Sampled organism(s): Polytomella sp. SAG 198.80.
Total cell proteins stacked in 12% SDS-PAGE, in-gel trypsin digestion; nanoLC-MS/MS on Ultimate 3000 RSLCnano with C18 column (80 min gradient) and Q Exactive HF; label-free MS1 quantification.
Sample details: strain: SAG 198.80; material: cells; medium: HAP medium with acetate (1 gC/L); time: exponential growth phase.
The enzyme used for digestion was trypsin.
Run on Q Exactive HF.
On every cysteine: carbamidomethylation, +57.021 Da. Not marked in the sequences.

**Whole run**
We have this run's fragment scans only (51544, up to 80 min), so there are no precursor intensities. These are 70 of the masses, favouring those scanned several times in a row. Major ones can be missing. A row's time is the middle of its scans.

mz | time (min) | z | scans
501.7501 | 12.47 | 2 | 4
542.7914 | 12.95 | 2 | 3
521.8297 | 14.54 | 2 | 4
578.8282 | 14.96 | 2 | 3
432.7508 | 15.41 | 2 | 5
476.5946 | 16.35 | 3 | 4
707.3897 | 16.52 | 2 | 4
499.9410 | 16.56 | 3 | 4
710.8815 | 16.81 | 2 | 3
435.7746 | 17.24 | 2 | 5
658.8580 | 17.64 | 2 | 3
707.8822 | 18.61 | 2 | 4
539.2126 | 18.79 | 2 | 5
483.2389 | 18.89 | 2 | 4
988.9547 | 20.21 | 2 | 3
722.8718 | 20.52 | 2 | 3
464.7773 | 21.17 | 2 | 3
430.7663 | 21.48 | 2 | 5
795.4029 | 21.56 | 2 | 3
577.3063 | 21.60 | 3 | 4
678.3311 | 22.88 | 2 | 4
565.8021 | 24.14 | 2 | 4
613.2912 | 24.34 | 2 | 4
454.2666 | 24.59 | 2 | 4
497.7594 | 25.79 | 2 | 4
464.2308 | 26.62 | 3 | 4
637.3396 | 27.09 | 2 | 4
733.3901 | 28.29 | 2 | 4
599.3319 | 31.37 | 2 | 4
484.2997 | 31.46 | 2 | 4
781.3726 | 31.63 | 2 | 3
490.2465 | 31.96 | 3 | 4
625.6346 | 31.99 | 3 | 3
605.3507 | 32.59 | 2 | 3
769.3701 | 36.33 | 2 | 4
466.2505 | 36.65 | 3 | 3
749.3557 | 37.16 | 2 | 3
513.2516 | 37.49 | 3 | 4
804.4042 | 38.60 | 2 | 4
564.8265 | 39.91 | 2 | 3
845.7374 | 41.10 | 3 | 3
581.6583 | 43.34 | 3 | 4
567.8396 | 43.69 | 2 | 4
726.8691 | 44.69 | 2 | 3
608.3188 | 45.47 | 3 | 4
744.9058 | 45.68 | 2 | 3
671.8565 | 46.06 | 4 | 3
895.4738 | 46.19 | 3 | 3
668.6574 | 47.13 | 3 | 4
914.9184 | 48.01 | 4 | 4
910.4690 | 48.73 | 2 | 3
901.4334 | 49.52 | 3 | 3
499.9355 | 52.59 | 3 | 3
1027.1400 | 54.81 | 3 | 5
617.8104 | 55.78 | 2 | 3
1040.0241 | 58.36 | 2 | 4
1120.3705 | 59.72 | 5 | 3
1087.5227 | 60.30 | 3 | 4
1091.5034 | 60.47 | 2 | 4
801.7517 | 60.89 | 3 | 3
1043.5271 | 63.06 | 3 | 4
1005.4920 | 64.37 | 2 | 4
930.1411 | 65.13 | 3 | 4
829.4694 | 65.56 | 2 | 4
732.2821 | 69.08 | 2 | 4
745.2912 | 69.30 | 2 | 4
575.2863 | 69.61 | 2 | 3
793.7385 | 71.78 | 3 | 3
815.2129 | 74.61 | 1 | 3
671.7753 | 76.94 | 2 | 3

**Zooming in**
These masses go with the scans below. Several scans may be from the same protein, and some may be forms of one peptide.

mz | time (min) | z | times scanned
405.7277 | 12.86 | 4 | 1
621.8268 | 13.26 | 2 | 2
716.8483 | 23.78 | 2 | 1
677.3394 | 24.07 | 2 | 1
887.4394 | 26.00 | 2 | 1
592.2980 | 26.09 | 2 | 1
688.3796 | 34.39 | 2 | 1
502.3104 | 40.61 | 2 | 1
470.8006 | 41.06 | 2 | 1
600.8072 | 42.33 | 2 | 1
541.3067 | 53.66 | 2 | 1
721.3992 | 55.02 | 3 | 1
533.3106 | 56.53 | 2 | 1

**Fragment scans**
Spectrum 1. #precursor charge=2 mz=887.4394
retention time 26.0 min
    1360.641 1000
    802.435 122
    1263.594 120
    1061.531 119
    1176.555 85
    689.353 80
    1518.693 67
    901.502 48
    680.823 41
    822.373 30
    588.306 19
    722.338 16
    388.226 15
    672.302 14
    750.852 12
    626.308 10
Call: ALAGTPSDCVLTAEAAAR
Conf.: 99%
Protein: Peptidase M20 dimerisation domain-containing protein (PPAR00522_LOCUS15476, A0A7S0VFN2, Polytomella parva)
Labelled peaks: 388.226 = y4, 588.306 = y6 +AE, 689.353 = y7 +T, 802.435 = y8 +L, 901.502 = y9 +V, 1061.531 = y10 +C, 1176.555 = y11 +D, 1263.594 = y12 +S, 1360.641 = y13 +P, 680.823 = y13^2+, 1518.693 = y15 +GT, 722.338 = y14-18^2+, 750.852 = y15-18^2+

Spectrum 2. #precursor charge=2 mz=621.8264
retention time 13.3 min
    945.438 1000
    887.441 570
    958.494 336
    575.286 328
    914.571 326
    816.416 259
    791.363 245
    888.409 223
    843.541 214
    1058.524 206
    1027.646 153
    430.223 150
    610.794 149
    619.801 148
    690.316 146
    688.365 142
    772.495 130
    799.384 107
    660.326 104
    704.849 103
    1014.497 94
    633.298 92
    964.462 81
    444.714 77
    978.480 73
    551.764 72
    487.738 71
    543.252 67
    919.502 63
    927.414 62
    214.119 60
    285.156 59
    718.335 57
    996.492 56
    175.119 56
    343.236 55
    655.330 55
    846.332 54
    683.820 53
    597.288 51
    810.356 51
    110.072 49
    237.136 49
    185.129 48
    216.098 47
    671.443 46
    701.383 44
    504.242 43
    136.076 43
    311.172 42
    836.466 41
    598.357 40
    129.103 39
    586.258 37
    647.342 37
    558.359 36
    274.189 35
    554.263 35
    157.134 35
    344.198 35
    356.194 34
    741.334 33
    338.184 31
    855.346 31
Call: AAAAAAQLAAEER
Conf.: 99%
Protein: Uncharacterized protein (PPAR00522_LOCUS20738, A0A7S0VN84, Polytomella parva)
Labelled peaks: 175.119 = y1 +R, 504.242 = y4 +AEE, 575.286 = y5 +A, 688.365 = y6 +L, 816.416 = y7 +Q, 958.494 = y9 +AA, 214.119 = b3 +AAA, 285.156 = b4 +A, 356.194 = b5 +A, 338.184 = b5-18

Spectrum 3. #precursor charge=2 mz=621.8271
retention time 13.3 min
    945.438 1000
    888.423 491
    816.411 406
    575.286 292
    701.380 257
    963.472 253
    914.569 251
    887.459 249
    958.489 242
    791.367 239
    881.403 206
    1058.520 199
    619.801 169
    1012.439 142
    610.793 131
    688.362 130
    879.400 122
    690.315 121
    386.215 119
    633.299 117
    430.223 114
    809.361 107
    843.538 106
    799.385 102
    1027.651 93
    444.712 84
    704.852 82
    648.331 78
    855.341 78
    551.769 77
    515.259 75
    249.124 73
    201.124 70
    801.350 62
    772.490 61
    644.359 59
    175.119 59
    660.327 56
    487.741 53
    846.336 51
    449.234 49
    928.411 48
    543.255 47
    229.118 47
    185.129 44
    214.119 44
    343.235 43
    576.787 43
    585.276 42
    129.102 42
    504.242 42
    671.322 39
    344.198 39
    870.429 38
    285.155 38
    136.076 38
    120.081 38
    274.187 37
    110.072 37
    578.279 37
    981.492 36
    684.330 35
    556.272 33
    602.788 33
The same precursor as scan 2 and at about the same time. Shared peaks include that scan's b3, b4, y1, y4, y6 and y9.
Call: AAAAAAQLAAEER
Conf.: 99%
Protein: Uncharacterized protein (PPAR00522_LOCUS20738, A0A7S0VN84, Polytomella parva)
Labelled peaks: 175.119 = y1 +R, 504.242 = y4 +AEE, 688.362 = y6 +LA, 887.459 = y8 +AQ, 958.489 = y9 +A, 214.119 = b3 +AAA, 285.155 = b4 +A, 870.429 = y8-17

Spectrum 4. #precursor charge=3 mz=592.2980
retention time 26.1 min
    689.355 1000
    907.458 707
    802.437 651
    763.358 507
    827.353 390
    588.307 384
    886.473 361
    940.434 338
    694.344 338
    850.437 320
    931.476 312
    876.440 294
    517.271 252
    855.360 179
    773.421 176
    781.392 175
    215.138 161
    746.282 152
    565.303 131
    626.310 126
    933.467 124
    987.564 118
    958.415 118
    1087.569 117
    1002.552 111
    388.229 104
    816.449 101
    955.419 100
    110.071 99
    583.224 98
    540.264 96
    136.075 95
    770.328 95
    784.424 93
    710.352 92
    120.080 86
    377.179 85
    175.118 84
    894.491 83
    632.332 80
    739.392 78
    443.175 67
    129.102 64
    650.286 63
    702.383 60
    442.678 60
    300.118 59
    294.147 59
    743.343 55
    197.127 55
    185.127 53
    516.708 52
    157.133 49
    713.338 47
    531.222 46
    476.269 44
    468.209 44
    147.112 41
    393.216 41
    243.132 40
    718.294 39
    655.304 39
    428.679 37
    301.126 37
Call: ALAGTPSDCVLTAEAAAR with an M+1 precursor
Conf.: 90%
Protein: Peptidase M20 dimerisation domain-containing protein (PPAR00522_LOCUS15476, A0A7S0VFN2, Polytomella parva)
Labelled peaks: 175.118 = y1 +R, 388.229 = y4 +AAA, 517.271 = y5 +E, 588.307 = y6 +A, 689.355 = y7 +T, 802.437 = y8 +L, 185.127 = b2 +AL, 713.338 = b8, 784.424 = y8-18, 855.360 = b9-18, 157.133 = a2, 300.118 = internal PSD

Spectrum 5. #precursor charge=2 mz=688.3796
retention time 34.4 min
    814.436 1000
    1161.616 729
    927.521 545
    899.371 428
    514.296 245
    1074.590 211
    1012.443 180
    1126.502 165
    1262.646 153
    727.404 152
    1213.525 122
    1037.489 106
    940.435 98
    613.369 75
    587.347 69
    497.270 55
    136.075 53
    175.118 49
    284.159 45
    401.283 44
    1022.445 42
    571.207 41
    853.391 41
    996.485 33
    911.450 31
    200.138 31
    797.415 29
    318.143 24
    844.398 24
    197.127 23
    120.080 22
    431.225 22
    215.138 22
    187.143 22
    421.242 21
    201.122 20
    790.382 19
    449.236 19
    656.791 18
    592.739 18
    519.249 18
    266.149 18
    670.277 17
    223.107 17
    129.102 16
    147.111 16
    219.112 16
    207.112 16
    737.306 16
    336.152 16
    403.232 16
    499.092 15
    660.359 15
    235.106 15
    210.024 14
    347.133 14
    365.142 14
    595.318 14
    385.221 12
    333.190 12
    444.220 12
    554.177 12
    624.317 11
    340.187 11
Call: ITSFISNVPIER
Conf.: 99%
Protein: ABC transporter (PPAR00522_LOCUS18049, A0A7S0VCE4, Polytomella parva)
Labelled peaks: 175.118 = y1 +R, 514.296 = y4 +PIE, 613.369 = y5 +V, 727.404 = y6 +N, 814.436 = y7 +S, 927.521 = y8 +I, 1074.590 = y9 +F, 1161.616 = y10 +S, 215.138 = b2 +IT, 449.236 = b4 +SF, 497.270 = y4-17, 797.415 = y7-17, 197.127 = b2-18, 284.159 = b3-18, 431.225 = b4-18, 187.143 = a2, 421.242 = a4, 201.122 = internal IS, 207.112 = internal SF-28, 235.106 = internal SF, 318.143 = internal TSF-18, 336.152 = internal TSF, 340.187 = internal PIE, 120.080 = F immonium

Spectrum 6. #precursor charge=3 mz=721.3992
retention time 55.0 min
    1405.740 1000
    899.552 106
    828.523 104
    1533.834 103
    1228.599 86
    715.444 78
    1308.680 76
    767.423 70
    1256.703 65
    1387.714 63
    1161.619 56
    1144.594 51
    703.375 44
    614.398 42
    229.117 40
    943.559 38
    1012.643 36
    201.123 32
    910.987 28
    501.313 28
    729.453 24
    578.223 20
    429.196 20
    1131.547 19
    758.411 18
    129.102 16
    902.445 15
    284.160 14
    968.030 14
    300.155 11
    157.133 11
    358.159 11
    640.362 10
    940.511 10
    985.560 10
Call: VEISTVKPFW(diox)DLTLNVLR
Conf.: 90%
Protein: Peptidase M20 dimerisation domain-containing protein (PPAR00522_LOCUS15476, A0A7S0VFN2, Polytomella parva)
Labelled peaks: 501.313 = y4, 614.398 = y5 +L, 715.444 = y6 +T, 828.523 = y7 +L, 943.559 = y8 +D, 1161.619 = y9 +W(diox), 1308.680 = y10 +F, 1405.740 = y11 +P, 703.375 = y11^2+, 1533.834 = y12 +K, 767.423 = y12^2+, 910.987 = y15^2+ +STV, 229.117 = b2 +VE, 1144.594 = y9-17, 758.411 = y12-18^2+, 201.123 = a2, 578.223 = internal PFW(diox)D

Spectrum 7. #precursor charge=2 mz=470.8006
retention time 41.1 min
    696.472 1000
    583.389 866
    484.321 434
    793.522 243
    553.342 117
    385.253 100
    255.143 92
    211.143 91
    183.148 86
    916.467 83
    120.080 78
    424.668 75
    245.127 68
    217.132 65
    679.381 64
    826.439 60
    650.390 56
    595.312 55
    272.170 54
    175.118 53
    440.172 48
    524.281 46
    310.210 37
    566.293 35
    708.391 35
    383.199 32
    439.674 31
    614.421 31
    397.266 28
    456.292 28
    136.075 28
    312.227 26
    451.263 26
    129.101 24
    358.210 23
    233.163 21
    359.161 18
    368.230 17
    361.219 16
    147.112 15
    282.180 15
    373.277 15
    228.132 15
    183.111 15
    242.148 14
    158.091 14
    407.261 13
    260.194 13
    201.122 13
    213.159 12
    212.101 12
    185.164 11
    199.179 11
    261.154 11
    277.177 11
Call: FPLVVLPR
Conf.: 99%
Protein: ABC transporter (PPAR00522_LOCUS18049, A0A7S0VCE4, Polytomella parva)
Labelled peaks: 175.118 = y1 +R, 272.170 = y2 +P, 385.253 = y3 +L, 484.321 = y4 +V, 583.389 = y5 +V, 696.472 = y6 +L, 793.522 = y7 +P, 397.266 = y7^2+, 245.127 = b2 +FP, 358.210 = b3 +L, 158.091 = y1-17, 255.143 = y2-17, 368.230 = y3-17, 217.132 = a2, 183.148 = internal PL-28, 185.164 = internal LV-28, 211.143 = internal PL, 213.159 = internal LV, 310.210 = internal PLV, 312.227 = internal LVV, 120.080 = F immonium

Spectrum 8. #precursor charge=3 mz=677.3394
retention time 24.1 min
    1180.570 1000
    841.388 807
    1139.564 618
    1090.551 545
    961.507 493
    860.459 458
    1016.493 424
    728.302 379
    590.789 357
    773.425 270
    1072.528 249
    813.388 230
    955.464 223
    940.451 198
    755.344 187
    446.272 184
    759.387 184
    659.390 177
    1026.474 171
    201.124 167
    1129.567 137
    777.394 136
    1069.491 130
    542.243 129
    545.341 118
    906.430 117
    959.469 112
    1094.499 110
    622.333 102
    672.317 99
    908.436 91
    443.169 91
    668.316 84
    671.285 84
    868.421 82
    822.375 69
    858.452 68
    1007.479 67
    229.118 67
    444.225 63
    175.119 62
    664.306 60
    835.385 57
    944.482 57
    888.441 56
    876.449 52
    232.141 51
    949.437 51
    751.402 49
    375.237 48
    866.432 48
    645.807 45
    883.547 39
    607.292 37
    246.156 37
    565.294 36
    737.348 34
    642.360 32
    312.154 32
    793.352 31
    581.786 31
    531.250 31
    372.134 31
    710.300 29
Call: M(ox)SHAVEGLVETSNNVASLR
Conf.: 99%
Protein: Peptidase M20 dimerisation domain-containing protein (PPAR00522_LOCUS15476, A0A7S0VFN2, Polytomella parva)
Labelled peaks: 175.119 = y1 +R, 375.237 = y3 +SL, 446.272 = y4 +A, 545.341 = y5 +V, 659.390 = y6 +N, 773.425 = y7 +N, 860.459 = y8 +S, 961.507 = y9 +T, 1090.551 = y10 +E, 372.134 = b3 +M(ox)SH, 443.169 = b4 +A, 542.243 = b5 +V, 671.285 = b6 +E, 728.302 = b7 +G, 841.388 = b8 +L, 940.451 = b9 +V, 1069.491 = b10 +E, 642.360 = y6-17, 944.482 = y9-17, 1072.528 = y10-18, 664.306 = b7-64, 710.300 = b7-18, 777.394 = b8-64, 813.388 = a8, 201.124 = internal SL, 229.118 = internal VE

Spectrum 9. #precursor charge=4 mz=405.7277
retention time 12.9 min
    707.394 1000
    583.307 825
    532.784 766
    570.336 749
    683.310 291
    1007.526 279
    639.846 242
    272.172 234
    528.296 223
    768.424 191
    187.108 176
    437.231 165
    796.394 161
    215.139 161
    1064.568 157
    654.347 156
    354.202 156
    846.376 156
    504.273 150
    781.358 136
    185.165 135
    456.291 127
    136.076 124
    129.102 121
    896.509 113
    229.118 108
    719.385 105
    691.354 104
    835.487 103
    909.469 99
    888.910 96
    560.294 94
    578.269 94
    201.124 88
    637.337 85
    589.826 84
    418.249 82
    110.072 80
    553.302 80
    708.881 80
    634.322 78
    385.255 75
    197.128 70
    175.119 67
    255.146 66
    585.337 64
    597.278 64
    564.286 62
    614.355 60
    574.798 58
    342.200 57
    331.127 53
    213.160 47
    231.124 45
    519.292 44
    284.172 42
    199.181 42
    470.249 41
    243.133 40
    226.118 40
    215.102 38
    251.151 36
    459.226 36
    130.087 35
Call: LVELTGGDKHNAIPR
Conf.: 99%
Protein: Peptidase M20 dimerisation domain-containing protein (PPAR00522_LOCUS15476, A0A7S0VFN2, Polytomella parva)
Labelled peaks: 175.119 = y1 +R, 272.172 = y2 +P, 385.255 = y3 +I, 456.291 = y4 +A, 570.336 = y5 +N, 707.394 = y6 +H, 354.202 = y6^2+, 835.487 = y7 +K, 418.249 = y7^2+, 1007.526 = y9 +GD, 504.273 = y9^2+, 1064.568 = y10 +G, 532.784 = y10^2+, 583.307 = y11^2+ +T, 639.846 = y12^2+ +L, 213.160 = b2 +LV, 342.200 = b3 +E, 255.146 = y2-17, 553.302 = y5-17, 574.798 = y11-17^2+, 185.165 = a2, 197.128 = internal LT-18, 201.124 = internal VE-28, 215.139 = internal LT, 229.118 = internal VE, 243.133 = internal EL, 331.127 = internal TGGD, 110.072 = H immonium

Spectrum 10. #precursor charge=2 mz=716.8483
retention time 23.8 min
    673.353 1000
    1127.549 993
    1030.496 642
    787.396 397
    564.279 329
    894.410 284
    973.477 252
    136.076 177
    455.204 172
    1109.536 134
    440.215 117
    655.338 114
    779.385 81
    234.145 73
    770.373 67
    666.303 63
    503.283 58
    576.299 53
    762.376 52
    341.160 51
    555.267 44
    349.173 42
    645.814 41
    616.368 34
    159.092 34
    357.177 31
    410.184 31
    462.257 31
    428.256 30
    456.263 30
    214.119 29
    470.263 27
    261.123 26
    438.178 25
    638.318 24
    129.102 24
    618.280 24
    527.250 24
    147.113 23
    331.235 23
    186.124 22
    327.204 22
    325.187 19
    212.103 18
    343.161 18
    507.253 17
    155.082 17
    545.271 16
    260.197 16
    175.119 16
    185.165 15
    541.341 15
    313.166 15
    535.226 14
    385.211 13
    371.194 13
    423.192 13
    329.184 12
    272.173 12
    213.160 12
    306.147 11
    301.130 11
Call: AAYPGWNPNLDSK
Conf.: 99%
Protein: Peptidase M20 dimerisation domain-containing protein (PPAR00522_LOCUS15476, A0A7S0VFN2, Polytomella parva)
Labelled peaks: 147.113 = y1 +K, 234.145 = y2 +S, 349.173 = y3 +D, 462.257 = y4 +L, 576.299 = y5 +N, 673.353 = y6 +P, 787.396 = y7 +N, 973.477 = y8 +W, 1030.496 = y9 +G, 1127.549 = y10 +P, 564.279 = y10^2+, 645.814 = y11^2+ +Y, 306.147 = b3 +AAY, 129.102 = y1-18, 655.338 = y6-18, 770.373 = y7-17, 1109.536 = y10-18, 155.082 = internal PG, 212.103 = internal NP, 261.123 = internal YP, 301.130 = internal WN, 325.187 = internal PNL, 341.160 = internal PGW, 343.161 = internal NLD, 440.215 = internal PNLD, 455.204 = internal PGWN, 527.250 = internal PNLDS, 666.303 = internal PGWNPN, 136.076 = Y immonium, 159.092 = W immonium

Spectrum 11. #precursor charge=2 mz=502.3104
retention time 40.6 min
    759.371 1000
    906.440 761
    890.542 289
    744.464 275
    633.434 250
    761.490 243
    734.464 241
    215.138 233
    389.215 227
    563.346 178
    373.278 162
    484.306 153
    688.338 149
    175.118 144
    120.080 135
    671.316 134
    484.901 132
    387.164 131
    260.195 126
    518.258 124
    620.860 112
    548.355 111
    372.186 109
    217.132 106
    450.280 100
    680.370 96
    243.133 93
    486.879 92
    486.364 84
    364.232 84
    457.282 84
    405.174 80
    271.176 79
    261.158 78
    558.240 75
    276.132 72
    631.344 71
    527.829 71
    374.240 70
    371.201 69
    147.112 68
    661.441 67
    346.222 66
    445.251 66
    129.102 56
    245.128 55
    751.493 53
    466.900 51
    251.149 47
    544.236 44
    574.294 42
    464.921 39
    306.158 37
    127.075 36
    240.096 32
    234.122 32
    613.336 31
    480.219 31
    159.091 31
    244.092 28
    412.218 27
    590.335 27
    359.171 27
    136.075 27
Call: LEQFLLLK
Conf.: 99%
Protein: ABC transporter (PPAR00522_LOCUS18049, A0A7S0VCE4, Polytomella parva)
Labelled peaks: 147.112 = y1 +K, 260.195 = y2 +L, 373.278 = y3 +L, 486.364 = y4 +L, 633.434 = y5 +F, 761.490 = y6 +Q, 890.542 = y7 +E, 243.133 = b2 +LE, 518.258 = b4 +QF, 631.344 = b5 +L, 129.102 = y1-18, 744.464 = y6-17, 613.336 = b5-18, 215.138 = a2, 374.240 = internal FLL, 387.164 = internal EQF-18, 389.215 = internal QFL, 405.174 = internal EQF, 120.080 = F immonium

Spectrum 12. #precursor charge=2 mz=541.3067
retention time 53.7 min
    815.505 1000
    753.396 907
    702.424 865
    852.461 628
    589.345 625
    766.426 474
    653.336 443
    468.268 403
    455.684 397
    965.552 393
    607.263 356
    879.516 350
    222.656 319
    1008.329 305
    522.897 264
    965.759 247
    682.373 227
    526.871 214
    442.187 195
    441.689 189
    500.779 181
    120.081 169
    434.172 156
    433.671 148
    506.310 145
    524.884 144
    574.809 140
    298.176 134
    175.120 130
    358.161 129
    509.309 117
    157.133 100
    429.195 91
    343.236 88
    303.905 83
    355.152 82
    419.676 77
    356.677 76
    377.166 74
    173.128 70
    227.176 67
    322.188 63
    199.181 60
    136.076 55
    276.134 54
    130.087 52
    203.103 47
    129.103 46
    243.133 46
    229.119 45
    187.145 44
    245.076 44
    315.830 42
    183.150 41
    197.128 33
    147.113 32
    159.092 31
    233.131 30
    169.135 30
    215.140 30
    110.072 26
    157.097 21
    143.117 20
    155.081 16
Call: TTLLM(ox)ALFR
Conf.: 99%
Protein: ABC transporter (PPAR00522_LOCUS18049, A0A7S0VCE4, Polytomella parva)
Labelled peaks: 175.120 = y1 +R, 322.188 = y2 +F, 506.310 = y4 +AL, 653.336 = y5 +M(ox), 766.426 = y6 +L, 879.516 = y7 +L, 203.103 = b2 +TT, 589.345 = y5-64, 298.176 = b3-18, 509.309 = parent-64^2+, 120.081 = F immonium

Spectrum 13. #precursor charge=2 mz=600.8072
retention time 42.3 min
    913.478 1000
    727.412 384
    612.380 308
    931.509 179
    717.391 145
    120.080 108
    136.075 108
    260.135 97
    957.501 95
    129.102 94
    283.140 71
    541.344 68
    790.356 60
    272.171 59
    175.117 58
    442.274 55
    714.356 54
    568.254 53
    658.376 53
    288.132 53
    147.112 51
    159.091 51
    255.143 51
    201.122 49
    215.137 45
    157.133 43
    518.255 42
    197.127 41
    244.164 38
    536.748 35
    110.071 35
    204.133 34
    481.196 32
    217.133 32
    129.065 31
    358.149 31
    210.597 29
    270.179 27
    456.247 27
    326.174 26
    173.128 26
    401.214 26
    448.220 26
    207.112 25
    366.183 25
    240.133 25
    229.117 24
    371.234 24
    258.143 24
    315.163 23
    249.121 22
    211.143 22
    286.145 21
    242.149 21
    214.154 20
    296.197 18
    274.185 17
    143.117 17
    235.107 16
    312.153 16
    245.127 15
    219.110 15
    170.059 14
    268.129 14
Call: TWWDAVAVPR
Conf.: 99%
Protein: SET domain-containing protein (PPAR00522_LOCUS22712, A0A7S0VR24, Polytomella parva)
Labelled peaks: 175.117 = y1 +R, 272.171 = y2 +P, 371.234 = y3 +V, 442.274 = y4 +A, 541.344 = y5 +V, 612.380 = y6 +A, 727.412 = y7 +D, 913.478 = y8 +W, 288.132 = b2 +TW, 255.143 = y2-17, 260.135 = a2, 197.127 = internal VP, 242.149 = internal AVA, 270.179 = internal VAV, 159.091 = W immonium

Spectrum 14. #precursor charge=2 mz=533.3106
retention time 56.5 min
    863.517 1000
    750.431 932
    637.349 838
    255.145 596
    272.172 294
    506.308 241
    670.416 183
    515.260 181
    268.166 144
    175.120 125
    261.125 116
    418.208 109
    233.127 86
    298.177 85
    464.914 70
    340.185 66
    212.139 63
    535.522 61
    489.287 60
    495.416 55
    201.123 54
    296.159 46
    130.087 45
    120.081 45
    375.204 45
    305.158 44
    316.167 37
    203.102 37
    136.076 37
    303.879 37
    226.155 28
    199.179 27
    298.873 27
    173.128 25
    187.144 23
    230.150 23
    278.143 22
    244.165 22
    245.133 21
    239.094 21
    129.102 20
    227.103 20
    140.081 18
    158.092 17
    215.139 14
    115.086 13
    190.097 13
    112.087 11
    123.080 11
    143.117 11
Compared with scan 12, this peptide measures about 15.99 Da lighter. The peaks in common include that scan's b2, y1 and y4. Moved by the same mass: that scan's y5 to 637.349, y6 to 750.431, y7 to 863.517.
Call: TTLLMALFR
Conf.: 99%
Protein: ABC transporter (PPAR00522_LOCUS18049, A0A7S0VCE4, Polytomella parva)
Labelled peaks: 175.120 = y1 +R, 506.308 = y4 +ALF, 637.349 = y5 +M, 750.431 = y6 +L, 863.517 = y7 +L, 203.102 = b2 +TT, 158.092 = y1-17, 305.158 = y2-17, 489.287 = y4-17, 298.177 = b3-18, 187.144 = internal TL-28, 215.139 = internal TL, 245.133 = internal LM, 316.167 = internal LMA, 112.087 = R-17 immonium, 120.081 = F immonium

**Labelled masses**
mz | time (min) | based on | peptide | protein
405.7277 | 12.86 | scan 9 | LVELTGGDKHNAIPR | Peptidase M20 dimerisation domain-containing protein (A0A7S0VFN2)
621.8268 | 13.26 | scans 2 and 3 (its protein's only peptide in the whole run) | AAAAAAQLAAEER | Uncharacterized protein (A0A7S0VN84) (rests on one peptide)
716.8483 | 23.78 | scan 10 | AAYPGWNPNLDSK | Peptidase M20 dimerisation domain-containing protein (A0A7S0VFN2)
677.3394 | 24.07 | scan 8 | M(ox)SHAVEGLVETSNNVASLR | Peptidase M20 dimerisation domain-containing protein (A0A7S0VFN2)
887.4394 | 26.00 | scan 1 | ALAGTPSDCVLTAEAAAR | Peptidase M20 dimerisation domain-containing protein (A0A7S0VFN2)
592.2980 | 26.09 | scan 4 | ALAGTPSDCVLTAEAAAR with an M+1 precursor | Peptidase M20 dimerisation domain-containing protein (A0A7S0VFN2)
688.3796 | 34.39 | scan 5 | ITSFISNVPIER | ABC transporter (A0A7S0VCE4)
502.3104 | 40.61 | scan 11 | LEQFLLLK | ABC transporter (A0A7S0VCE4)
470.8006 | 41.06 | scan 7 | FPLVVLPR | ABC transporter (A0A7S0VCE4)
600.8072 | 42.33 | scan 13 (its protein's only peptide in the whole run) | TWWDAVAVPR | SET domain-containing protein (A0A7S0VR24) (rests on one peptide)
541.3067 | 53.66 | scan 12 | TTLLM(ox)ALFR | ABC transporter (A0A7S0VCE4)
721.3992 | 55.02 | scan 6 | VEISTVKPFW(diox)DLTLNVLR | Peptidase M20 dimerisation domain-containing protein (A0A7S0VFN2)
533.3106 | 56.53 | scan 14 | TTLLMALFR | ABC transporter (A0A7S0VCE4)

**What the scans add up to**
- Scans 1, 4, 6, 8, 9 and 10: 5 peptides of Peptidase M20 dimerisation domain-containing protein (PPAR00522_LOCUS15476, A0A7S0VFN2, Polytomella parva). These scans cover residues 22-36, 84-101, 116-134, 182-194 and 251-268 of its 273 residues.
- Scans 5, 7, 11, 12 and 14: 4 peptides of ABC transporter (PPAR00522_LOCUS18049, A0A7S0VCE4, Polytomella parva). These scans cover residues 374-381, 396-403, 1082-1093 and 1185-1193 of its 1402 residues.